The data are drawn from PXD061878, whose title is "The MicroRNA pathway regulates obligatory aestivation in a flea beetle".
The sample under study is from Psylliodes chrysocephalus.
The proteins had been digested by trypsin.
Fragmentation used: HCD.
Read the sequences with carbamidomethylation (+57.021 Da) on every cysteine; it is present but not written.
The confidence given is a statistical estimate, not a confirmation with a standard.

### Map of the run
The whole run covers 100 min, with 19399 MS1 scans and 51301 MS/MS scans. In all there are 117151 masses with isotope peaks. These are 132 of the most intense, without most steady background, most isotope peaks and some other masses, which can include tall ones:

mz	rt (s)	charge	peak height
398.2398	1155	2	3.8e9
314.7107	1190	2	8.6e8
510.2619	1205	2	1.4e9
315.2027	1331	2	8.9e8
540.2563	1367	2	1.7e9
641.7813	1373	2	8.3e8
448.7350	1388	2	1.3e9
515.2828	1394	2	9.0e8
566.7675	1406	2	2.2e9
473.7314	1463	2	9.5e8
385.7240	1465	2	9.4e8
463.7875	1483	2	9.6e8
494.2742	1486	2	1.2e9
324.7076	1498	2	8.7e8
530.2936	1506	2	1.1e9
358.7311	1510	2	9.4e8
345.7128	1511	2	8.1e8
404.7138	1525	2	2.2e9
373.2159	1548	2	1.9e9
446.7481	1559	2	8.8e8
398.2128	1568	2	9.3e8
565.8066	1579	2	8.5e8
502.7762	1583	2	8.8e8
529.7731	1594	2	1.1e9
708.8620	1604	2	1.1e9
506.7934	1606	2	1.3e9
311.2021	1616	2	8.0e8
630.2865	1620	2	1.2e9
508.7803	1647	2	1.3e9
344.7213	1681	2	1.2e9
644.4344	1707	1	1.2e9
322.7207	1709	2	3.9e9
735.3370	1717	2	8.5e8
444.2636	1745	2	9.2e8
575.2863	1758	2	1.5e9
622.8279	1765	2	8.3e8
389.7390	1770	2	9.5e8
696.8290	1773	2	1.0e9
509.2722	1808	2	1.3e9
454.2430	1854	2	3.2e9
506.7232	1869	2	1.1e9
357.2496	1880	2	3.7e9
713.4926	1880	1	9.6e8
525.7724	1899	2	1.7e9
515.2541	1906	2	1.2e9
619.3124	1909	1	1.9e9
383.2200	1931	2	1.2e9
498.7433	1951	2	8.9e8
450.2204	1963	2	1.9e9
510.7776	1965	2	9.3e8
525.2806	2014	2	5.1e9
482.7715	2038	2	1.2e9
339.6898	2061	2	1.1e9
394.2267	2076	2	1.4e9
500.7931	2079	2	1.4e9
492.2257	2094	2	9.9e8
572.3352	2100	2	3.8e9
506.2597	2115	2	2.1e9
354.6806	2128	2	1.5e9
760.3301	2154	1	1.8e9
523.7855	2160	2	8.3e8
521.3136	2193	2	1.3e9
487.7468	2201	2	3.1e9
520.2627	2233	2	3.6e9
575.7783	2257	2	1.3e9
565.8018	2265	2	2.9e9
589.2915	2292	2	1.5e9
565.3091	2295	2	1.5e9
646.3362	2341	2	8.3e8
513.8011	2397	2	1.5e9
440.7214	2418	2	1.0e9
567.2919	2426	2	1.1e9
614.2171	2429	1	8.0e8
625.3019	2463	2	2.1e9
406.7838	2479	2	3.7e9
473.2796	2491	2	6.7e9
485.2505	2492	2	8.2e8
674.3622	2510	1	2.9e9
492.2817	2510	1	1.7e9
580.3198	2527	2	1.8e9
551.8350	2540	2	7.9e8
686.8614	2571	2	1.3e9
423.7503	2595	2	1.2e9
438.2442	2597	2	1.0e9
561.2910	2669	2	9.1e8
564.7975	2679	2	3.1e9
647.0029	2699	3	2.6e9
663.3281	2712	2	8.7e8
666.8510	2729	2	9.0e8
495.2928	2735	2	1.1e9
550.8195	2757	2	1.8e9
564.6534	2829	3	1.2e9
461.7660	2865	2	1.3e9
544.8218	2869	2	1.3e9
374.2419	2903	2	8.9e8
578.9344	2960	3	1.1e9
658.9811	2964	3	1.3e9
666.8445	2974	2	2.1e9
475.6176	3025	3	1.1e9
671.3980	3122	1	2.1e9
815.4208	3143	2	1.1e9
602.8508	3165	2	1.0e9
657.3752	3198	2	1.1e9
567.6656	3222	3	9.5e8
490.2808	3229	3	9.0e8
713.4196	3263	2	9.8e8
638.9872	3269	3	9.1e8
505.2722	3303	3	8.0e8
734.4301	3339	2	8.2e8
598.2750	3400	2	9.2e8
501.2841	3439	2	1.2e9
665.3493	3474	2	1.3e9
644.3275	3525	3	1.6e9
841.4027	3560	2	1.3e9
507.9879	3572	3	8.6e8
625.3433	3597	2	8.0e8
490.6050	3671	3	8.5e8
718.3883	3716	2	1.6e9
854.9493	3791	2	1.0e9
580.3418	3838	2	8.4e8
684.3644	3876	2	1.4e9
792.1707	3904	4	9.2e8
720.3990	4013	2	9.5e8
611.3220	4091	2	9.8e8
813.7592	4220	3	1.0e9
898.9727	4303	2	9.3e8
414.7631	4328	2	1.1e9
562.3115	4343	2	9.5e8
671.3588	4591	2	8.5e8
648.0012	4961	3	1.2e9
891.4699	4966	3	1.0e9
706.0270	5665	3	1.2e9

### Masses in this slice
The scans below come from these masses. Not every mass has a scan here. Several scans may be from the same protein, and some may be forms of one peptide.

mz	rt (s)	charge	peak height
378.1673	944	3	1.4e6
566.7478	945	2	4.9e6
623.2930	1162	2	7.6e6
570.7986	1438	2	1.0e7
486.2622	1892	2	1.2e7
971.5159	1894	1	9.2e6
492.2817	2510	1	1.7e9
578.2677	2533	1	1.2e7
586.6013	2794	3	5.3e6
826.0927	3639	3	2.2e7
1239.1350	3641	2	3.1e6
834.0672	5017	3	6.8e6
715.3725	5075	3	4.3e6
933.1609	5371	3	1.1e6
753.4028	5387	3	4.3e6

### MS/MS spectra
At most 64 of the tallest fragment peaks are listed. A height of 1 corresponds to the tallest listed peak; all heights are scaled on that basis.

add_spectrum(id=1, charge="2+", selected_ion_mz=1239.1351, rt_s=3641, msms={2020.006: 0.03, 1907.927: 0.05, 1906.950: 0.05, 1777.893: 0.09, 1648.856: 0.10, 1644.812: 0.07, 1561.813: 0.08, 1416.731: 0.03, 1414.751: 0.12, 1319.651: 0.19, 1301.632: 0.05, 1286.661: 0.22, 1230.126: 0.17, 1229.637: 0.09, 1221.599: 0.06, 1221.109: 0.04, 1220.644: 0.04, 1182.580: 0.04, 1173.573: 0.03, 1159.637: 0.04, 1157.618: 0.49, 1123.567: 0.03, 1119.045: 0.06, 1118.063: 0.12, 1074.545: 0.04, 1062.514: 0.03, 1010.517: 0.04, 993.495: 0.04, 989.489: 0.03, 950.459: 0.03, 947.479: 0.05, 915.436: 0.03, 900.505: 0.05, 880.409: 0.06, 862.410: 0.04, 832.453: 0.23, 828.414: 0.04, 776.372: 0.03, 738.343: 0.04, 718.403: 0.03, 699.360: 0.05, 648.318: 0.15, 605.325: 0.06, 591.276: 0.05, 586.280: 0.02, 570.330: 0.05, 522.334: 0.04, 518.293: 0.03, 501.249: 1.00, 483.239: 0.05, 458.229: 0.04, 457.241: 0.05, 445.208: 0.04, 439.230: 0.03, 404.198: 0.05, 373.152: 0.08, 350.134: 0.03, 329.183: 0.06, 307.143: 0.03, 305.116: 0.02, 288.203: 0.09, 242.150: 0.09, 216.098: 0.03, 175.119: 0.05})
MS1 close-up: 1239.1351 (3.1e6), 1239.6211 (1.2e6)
Interpretation: IQSQLEESFKEPLDNLSTELR isolated at M+1 - confident, 99%
From: Paramyosin (PSYICH_LOCUS13448, A0A9P0GJG3)
What each peak is: y1 (175.119), y2 (288.203), y4 (518.293), y5 (605.325), y6 (718.403), y7 (832.453), y8 (947.479), y10 (1157.618), y11 (1286.661), y12 (1414.751), y13 (1561.813), y14 (1648.856), y15 (1777.893), y16 (1906.950), y17 (2020.006), y17++ (1010.517), y18++ (1074.545), y19++ (1118.063), b2 (242.150), b3 (329.183), b4 (457.241), b5 (570.330), b6 (699.360), b7 (828.414), b8 (915.436), b9 (1062.514), b11 (1319.651), b14 (1644.812), b4-H2O (439.230), b10-NH3 (1173.573), b11-H2O (1301.632), precursor-H2O++ (1229.637), precursor-NH3++ (1230.126), int. QS (216.098)

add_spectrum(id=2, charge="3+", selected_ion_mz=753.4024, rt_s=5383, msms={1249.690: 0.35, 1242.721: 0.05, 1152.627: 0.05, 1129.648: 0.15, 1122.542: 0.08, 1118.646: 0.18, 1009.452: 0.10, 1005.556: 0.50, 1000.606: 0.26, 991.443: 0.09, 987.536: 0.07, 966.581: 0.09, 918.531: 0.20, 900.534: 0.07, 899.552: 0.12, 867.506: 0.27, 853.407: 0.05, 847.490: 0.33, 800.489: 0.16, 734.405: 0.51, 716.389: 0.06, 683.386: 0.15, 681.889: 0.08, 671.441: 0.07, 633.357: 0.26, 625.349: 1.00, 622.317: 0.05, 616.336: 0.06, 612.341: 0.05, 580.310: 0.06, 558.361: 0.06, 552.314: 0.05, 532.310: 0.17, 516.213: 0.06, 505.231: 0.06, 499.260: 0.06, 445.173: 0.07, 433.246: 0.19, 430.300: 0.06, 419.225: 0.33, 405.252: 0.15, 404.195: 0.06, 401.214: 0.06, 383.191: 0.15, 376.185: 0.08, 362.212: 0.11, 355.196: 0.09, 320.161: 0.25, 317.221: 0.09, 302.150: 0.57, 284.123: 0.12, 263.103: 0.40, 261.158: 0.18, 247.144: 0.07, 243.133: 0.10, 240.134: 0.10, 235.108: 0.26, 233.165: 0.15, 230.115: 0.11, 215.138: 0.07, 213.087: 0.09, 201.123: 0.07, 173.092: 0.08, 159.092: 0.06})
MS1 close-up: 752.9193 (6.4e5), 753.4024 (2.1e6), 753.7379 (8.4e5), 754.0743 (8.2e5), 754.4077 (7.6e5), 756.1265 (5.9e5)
Interpretation: ATFIFGDTSSLLSALTTLGTNK - likely, 75%; another sequence or form - unlikely, 25%
What each peak is: y2 (261.158), y4 (419.225), y5 (532.310), y6 (633.357), y7 (734.405), y8 (847.490), y9 (918.531), y10 (1005.556), y11 (1118.646), b2 (173.092), b3 (320.161), b4 (433.246), b5 (580.310), b8 (853.407), y4-H2O (401.214), y6-NH3 (616.336), y7-H2O (716.389), y10-H2O (987.536), b3-H2O (302.150), b10-H2O (1009.452), b11-H2O (1122.542), a4 (405.252), int. SL (201.123), int. LT (215.138)

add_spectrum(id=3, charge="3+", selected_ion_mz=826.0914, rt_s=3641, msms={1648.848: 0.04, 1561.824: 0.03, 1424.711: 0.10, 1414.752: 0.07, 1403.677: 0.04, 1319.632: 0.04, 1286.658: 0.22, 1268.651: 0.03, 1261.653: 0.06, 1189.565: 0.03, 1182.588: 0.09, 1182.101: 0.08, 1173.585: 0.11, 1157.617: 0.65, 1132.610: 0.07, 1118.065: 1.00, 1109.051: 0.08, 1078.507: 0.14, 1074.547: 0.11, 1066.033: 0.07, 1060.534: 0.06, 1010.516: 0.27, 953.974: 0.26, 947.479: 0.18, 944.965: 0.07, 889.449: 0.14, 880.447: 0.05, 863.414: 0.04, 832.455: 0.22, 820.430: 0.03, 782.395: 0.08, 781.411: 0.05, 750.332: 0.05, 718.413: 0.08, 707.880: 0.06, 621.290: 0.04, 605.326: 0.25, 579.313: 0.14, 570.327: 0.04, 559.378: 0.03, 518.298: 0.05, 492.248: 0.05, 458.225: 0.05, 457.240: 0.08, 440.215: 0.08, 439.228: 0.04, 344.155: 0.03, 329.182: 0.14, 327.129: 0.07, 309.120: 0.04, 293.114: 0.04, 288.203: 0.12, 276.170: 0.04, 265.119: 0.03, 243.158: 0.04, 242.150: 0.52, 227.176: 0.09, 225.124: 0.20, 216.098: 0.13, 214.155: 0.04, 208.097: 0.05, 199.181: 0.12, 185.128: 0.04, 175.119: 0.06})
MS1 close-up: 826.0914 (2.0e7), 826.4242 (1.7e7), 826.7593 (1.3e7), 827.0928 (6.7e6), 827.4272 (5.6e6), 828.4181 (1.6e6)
Interpretation: IQSQLEESFKEPLDNLSTELR - confident, 99%
From: Paramyosin (PSYICH_LOCUS13448, A0A9P0GJG3)
What each peak is: y1 (175.119), y2 (288.203), y4 (518.298), y5 (605.326), y6 (718.413), y7 (832.455), y8 (947.479), y10 (1157.617), y10++ (579.313), y11 (1286.658), y12 (1414.752), y12++ (707.880), y13 (1561.824), y13++ (781.411), y14 (1648.848), y15++ (889.449), y16++ (953.974), y17++ (1010.516), y18++ (1074.547), y19++ (1118.065), y20++ (1182.101), b2 (242.150), b3 (329.182), b4 (457.240), b5 (570.327), y11-H2O (1268.651), y15-H2O++ (880.447), y16-H2O++ (944.965), y18-NH3++ (1066.033), y19-H2O++ (1109.051), b2-NH3 (225.124), b4-H2O (439.228), b4-NH3 (440.215), b10-NH3 (1173.585), a2 (214.155), int. QS (216.098), int. FK (276.170), int. QSQ (344.155), int. SQLE (458.225), int. ESFK (492.248)

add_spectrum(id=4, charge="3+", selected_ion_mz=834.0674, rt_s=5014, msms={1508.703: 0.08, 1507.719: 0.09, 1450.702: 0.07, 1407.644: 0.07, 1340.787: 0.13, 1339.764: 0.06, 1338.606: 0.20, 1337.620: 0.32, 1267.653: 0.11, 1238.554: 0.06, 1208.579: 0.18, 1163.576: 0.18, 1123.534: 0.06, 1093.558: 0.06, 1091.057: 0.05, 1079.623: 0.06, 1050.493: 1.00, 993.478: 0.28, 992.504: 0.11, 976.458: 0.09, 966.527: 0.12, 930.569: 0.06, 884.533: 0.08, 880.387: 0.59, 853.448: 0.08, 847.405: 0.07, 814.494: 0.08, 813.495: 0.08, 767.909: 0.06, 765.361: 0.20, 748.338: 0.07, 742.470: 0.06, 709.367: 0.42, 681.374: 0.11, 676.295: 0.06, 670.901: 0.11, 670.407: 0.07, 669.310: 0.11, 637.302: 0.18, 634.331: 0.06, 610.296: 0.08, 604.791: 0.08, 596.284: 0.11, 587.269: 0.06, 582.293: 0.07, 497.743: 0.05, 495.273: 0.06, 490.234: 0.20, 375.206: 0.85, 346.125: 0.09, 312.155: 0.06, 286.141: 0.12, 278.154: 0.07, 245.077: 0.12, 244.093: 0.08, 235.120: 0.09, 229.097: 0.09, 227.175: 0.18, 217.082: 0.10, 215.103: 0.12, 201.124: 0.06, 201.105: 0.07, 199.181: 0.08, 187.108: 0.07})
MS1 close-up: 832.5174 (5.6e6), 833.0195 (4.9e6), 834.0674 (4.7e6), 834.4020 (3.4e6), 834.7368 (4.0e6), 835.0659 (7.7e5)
Interpretation: VDFPHLPWTDELGLDQFDPMK - confident, 99%
From: Paramyosin (PSYICH_LOCUS13448, A0A9P0GJG3)
What each peak is: y2 (278.154), y3 (375.206), y4 (490.234), y5 (637.302), y6 (765.361), y7 (880.387), y8 (993.478), y9 (1050.493), y10 (1163.576), y10++ (582.293), y12 (1407.644), y13 (1508.703), b2 (215.103), b5 (596.284), b6 (709.367), b8 (992.504), b9 (1093.558), b10 (1208.579), b10++ (604.791), b11 (1337.620), b11++ (669.310), b12 (1450.702), b13 (1507.719), y6-NH3 (748.338), a2 (187.108), a6 (681.374), int. TD (217.082), int. PH (235.120), int. DQ (244.093), int. DE (245.077), int. GLD (286.141), int. TDE (346.125), int. FPHL (495.273)

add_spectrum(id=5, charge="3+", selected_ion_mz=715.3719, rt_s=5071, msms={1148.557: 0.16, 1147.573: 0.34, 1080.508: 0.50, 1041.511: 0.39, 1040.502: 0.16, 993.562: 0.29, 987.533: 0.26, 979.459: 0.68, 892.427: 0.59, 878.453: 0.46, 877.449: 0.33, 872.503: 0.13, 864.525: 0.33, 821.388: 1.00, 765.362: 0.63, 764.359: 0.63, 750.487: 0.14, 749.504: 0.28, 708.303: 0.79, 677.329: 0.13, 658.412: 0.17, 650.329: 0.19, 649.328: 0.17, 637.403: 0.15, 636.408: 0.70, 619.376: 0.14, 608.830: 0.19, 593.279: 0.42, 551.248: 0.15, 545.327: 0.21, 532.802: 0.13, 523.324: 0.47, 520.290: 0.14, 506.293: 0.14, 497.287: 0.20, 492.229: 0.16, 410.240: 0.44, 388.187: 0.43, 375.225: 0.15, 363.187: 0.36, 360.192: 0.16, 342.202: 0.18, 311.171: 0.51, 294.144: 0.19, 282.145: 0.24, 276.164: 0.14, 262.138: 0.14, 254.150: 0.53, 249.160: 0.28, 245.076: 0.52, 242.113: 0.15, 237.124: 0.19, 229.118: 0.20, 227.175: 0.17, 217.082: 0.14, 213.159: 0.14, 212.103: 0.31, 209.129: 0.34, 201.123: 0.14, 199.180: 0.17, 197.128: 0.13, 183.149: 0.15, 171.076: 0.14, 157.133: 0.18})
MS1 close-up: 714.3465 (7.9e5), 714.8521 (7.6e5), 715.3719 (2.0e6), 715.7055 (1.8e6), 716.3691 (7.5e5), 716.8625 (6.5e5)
Interpretation: NPVVLLLDEATSALDTESEK - confident, 99%
From: Mitochondrial potassium channel ATP-binding subunit (PSYICH_LOCUS4098, A0A9P0GAV1)
What each peak is: y3 (363.187), y4 (492.229), y5 (593.279), y6 (708.303), y7 (821.388), y8 (892.427), y9 (979.459), y10 (1080.508), b2 (212.103), b3 (311.171), b4 (410.240), b5 (523.324), b6 (636.408), b8 (864.525), b9 (993.562), b3-NH3 (294.144), b5-NH3 (506.293), b6-NH3 (619.376), int. PV (197.128), int. LL-CO (199.180), int. LD-CO (201.123), int. VL (213.159), int. DT (217.082), int. LL (227.175), int. LD (229.118), int. DE (245.076), int. LLD (342.202)

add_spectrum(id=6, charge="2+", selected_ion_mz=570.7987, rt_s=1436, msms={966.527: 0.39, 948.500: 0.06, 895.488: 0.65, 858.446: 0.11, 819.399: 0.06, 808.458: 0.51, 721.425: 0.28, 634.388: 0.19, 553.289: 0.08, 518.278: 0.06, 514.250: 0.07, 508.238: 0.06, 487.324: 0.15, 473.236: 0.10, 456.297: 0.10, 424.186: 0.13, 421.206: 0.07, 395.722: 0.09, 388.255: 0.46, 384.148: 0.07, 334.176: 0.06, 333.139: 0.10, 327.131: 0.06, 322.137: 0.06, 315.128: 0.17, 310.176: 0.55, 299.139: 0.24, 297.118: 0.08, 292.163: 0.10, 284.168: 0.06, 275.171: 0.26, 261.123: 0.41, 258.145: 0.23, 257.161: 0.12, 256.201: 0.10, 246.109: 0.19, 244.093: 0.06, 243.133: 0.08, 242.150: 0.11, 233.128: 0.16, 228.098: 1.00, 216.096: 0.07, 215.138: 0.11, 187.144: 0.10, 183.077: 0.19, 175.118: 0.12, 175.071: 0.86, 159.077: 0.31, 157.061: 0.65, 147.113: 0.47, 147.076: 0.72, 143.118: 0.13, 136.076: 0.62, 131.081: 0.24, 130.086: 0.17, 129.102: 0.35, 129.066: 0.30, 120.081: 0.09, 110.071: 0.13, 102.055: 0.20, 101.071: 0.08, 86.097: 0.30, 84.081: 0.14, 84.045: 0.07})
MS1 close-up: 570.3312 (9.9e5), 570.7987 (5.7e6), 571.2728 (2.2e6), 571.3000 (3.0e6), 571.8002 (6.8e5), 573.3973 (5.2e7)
Interpretation: SSASSSFVLQK - confident, 99%
From: Paramyosin (PSYICH_LOCUS13448, A0A9P0GJG3)
What each peak is: y1 (147.113), y2 (275.171), y3 (388.255), y4 (487.324), y5 (634.388), y6 (721.425), y7 (808.458), y8 (895.488), y9 (966.527), b2 (175.071), b3 (246.109), b4 (333.139), y1-H2O (129.102), y1-NH3 (130.086), y2-H2O (257.161), y2-NH3 (258.145), y7-H2O++ (395.722), y10-H2O++ (518.278), b2-H2O (157.061), b3-H2O (228.098), b4-H2O (315.128), a2 (147.076), int. SA-CO (131.081), int. SA (159.077), int. LQ (242.150), int. SSF (322.137), int. SFV (334.176), int. SSFV (421.206), Imm-Q-NH3 (84.045), Imm-K-NH3 (84.081), Imm-L/I (86.097), Imm-Q (101.071), Imm-F (120.081)

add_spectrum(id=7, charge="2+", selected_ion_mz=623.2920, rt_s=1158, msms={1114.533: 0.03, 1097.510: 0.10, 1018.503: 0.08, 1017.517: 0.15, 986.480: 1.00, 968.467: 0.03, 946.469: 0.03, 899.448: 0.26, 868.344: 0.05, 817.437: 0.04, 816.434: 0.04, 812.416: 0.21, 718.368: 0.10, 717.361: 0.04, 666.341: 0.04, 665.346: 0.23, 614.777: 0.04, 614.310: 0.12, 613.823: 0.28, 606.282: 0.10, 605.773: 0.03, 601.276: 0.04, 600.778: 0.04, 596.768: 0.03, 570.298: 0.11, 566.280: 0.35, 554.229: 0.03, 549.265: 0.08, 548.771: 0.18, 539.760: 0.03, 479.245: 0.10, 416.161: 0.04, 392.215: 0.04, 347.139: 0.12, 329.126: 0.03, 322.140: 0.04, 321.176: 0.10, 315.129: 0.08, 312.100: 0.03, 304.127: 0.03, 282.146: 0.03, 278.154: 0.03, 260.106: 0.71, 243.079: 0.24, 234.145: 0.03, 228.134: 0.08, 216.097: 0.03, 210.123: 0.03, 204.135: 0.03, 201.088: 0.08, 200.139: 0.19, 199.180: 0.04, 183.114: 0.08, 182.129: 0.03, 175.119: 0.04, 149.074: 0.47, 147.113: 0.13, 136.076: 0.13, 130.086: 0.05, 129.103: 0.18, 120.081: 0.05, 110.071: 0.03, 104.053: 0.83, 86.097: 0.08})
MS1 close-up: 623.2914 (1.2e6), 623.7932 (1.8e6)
Interpretation: MQSSFVSSASSK - confident, 99%
From: Paramyosin (PSYICH_LOCUS13448, A0A9P0GJG3)
What each peak is: y1 (147.113), y2 (234.145), y3 (321.176), y4 (392.215), y5 (479.245), y6 (566.280), y7 (665.346), y8 (812.416), y9 (899.448), y10 (986.480), y11 (1114.533), b2 (260.106), b3 (347.139), y1-H2O (129.103), y1-NH3 (130.086), y10-H2O (968.467), y11-NH3 (1097.510), y11-H2O++ (548.771), y11-NH3++ (549.265), b2-NH3 (243.079), b3-H2O (329.126), b4-H2O (416.161), precursor-NH3++ (614.777), int. QS (216.097), int. SSF-H2O (304.127), int. SSF (322.140), Imm-M (104.053), Imm-F (120.081)

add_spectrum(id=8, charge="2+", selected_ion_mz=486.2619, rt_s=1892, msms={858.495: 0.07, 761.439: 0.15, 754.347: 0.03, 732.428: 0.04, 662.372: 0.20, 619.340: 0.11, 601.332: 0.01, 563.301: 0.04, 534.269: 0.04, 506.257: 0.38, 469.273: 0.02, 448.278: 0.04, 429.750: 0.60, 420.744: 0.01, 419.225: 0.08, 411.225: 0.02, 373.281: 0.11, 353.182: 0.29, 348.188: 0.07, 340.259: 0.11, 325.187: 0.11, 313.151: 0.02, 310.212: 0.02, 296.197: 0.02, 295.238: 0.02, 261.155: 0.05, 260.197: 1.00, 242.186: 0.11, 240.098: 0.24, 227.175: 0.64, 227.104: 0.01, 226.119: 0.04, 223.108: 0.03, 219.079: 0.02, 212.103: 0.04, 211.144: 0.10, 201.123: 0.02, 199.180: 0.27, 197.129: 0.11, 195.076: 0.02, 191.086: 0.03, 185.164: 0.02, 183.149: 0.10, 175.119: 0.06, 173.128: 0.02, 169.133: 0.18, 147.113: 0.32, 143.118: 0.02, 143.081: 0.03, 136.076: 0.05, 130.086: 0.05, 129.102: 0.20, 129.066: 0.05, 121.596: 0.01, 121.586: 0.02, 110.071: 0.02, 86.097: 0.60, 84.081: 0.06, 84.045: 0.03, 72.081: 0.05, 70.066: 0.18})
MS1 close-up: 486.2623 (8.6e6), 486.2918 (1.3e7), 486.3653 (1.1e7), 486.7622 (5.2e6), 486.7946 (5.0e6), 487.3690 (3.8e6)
Interpretation: (pyro)-QQLLSASNK - confident, 99%
From: Paramyosin (PSYICH_LOCUS13448, A0A9P0GJG3)
What each peak is: y1 (147.113), y2 (261.155), y3 (348.188), y4 (419.225), y5 (506.257), y6 (619.340), y7 (732.428), b2 (240.098), b3 (353.182), y1-H2O (129.102), y1-NH3 (130.086), y6-H2O (601.332), a1 (84.045), a2 (212.103), a3 (325.187), Imm-K-NH3 (84.081), Imm-L/I (86.097)

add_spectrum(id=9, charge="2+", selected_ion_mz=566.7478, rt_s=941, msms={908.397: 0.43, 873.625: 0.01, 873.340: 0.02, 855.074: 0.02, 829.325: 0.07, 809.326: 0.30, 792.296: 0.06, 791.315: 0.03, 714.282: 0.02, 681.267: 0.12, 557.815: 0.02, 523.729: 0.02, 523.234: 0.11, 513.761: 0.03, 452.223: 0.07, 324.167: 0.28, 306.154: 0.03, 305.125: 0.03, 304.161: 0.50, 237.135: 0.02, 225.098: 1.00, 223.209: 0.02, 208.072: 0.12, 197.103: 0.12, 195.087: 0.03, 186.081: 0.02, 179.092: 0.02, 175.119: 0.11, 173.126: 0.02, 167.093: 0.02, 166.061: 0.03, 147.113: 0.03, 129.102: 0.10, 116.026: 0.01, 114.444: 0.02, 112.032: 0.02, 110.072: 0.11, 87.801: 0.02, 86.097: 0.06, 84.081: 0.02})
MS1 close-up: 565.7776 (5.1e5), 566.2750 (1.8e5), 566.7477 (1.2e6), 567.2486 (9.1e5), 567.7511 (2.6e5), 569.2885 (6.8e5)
Interpretation: SHVQMMDER - confident, 99%
From: Paramyosin (PSYICH_LOCUS13448, A0A9P0GJG3)
What each peak is: y1 (175.119), y2 (304.161), y5 (681.267), y6 (809.326), y7 (908.397), y8++ (523.234), b2 (225.098), b3 (324.167), b4 (452.223), b7 (829.325), y6-H2O (791.315), y6-NH3 (792.296), b3-H2O (306.154), a2 (197.103), int. HV (237.135), Imm-H (110.072)

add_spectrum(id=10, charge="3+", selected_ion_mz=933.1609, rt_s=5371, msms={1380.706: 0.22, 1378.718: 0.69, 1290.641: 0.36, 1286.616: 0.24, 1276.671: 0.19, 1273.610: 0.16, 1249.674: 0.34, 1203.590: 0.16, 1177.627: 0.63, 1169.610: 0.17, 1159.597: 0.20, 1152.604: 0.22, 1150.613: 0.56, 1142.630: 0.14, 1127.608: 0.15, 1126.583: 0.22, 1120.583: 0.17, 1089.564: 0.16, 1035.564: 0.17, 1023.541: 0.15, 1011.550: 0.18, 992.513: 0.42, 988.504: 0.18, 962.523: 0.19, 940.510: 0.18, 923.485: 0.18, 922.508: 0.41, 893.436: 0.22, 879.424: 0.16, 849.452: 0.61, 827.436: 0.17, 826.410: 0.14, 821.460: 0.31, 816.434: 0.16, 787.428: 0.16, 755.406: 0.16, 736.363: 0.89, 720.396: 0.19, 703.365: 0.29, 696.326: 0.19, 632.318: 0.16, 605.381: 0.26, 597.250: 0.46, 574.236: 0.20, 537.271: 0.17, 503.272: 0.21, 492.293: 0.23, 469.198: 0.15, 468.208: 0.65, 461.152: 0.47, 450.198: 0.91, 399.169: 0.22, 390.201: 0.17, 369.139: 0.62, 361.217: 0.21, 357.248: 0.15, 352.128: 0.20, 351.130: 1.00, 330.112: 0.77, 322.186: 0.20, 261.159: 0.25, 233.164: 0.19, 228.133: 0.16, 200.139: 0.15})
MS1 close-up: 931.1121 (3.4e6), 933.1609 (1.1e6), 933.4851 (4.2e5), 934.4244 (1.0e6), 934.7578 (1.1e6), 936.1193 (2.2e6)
Interpretation: IFEFINEVPTMSLVGGTILPYDSVR - probable, 90%
From: Mitochondrial potassium channel ATP-binding subunit (PSYICH_LOCUS4098, A0A9P0GAV1)
What each peak is: y3 (361.217), y6 (736.363), y7 (849.452), y8 (962.523), y10 (1120.583), y11 (1177.627), y12 (1276.671), b2 (261.159), b3 (390.201), b4 (537.271), b7 (893.436), b8 (992.513), b9 (1089.564), y11-H2O (1159.597), a2 (233.164)

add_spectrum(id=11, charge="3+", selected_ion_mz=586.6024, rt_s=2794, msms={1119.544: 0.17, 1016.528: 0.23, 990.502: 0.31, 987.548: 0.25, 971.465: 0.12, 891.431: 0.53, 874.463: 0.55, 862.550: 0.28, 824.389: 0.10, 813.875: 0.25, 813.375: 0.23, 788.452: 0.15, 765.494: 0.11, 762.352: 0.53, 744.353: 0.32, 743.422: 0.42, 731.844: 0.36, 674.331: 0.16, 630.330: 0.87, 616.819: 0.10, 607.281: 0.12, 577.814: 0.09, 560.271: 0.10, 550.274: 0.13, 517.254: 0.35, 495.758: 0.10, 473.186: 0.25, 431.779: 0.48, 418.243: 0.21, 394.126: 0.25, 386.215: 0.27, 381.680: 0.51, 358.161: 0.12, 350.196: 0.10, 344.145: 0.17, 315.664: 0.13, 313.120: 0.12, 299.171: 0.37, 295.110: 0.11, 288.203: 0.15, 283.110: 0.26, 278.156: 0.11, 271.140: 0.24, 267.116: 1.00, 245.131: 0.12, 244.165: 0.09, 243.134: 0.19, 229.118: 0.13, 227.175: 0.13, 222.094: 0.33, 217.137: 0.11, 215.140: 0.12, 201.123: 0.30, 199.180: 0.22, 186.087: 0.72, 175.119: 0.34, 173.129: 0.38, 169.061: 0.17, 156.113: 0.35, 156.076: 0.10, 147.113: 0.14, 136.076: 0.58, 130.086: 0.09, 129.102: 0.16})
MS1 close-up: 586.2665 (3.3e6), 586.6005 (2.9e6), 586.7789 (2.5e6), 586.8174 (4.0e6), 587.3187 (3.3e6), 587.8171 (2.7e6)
Interpretation: MYDDLEVFNPDKDR isolated at M+1 - confident, 99%
From: Paramyosin (PSYICH_LOCUS13448, A0A9P0GJG3)
What each peak is: y1 (175.119), y3 (418.243), y5++ (315.664), y7 (891.431), y8 (990.502), y8++ (495.758), y9 (1119.544), y9++ (560.271), y10++ (616.819), y11++ (674.331), y12++ (731.844), y13++ (813.375), b2 (295.110), a2 (267.116), int. DDL (344.145), int. DLE (358.161), int. YDD (394.126), int. DDLE (473.186), Imm-Y (136.076), y13++ 13C (813.875)

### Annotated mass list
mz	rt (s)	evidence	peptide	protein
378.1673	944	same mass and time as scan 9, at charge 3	SHVQMMDER	Paramyosin (A0A9P0GJG3)
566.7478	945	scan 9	SHVQMMDER	Paramyosin (A0A9P0GJG3)
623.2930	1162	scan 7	MQSSFVSSASSK	Paramyosin (A0A9P0GJG3)
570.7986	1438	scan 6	SSASSSFVLQK	Paramyosin (A0A9P0GJG3)
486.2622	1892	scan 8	(pyro)-QQLLSASNK	Paramyosin (A0A9P0GJG3)
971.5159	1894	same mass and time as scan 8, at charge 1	(pyro)-QQLLSASNK	Paramyosin (A0A9P0GJG3)
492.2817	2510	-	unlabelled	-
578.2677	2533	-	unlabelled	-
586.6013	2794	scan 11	MYDDLEVFNPDKDR isolated at M+1	Paramyosin (A0A9P0GJG3)
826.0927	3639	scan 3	IQSQLEESFKEPLDNLSTELR	Paramyosin (A0A9P0GJG3)
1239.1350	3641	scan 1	IQSQLEESFKEPLDNLSTELR isolated at M+1	Paramyosin (A0A9P0GJG3)
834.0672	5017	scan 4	VDFPHLPWTDELGLDQFDPMK	Paramyosin (A0A9P0GJG3)
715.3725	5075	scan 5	NPVVLLLDEATSALDTESEK	Mitochondrial potassium channel ATP-binding subunit (A0A9P0GAV1)
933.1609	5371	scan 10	IFEFINEVPTMSLVGGTILPYDSVR	Mitochondrial potassium channel ATP-binding subunit (A0A9P0GAV1)
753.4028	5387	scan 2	ATFIFGDTSSLLSALTTLGTNK (uncertain)	-

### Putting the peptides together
- Scans 1, 3, 4, 6, 7, 8, 9 and 11: 7 peptides of Paramyosin (PSYICH_LOCUS13448, A0A9P0GJG3). These scans cover residues 42-62, 91-101, 134-147, 170-178, 192-203 and 216-245 of its 622 residues.
- Scans 5 and 10: 2 peptides of Mitochondrial potassium channel ATP-binding subunit (PSYICH_LOCUS4098, A0A9P0GAV1). These scans cover residues 408-432 and 592-611 of its 700 residues.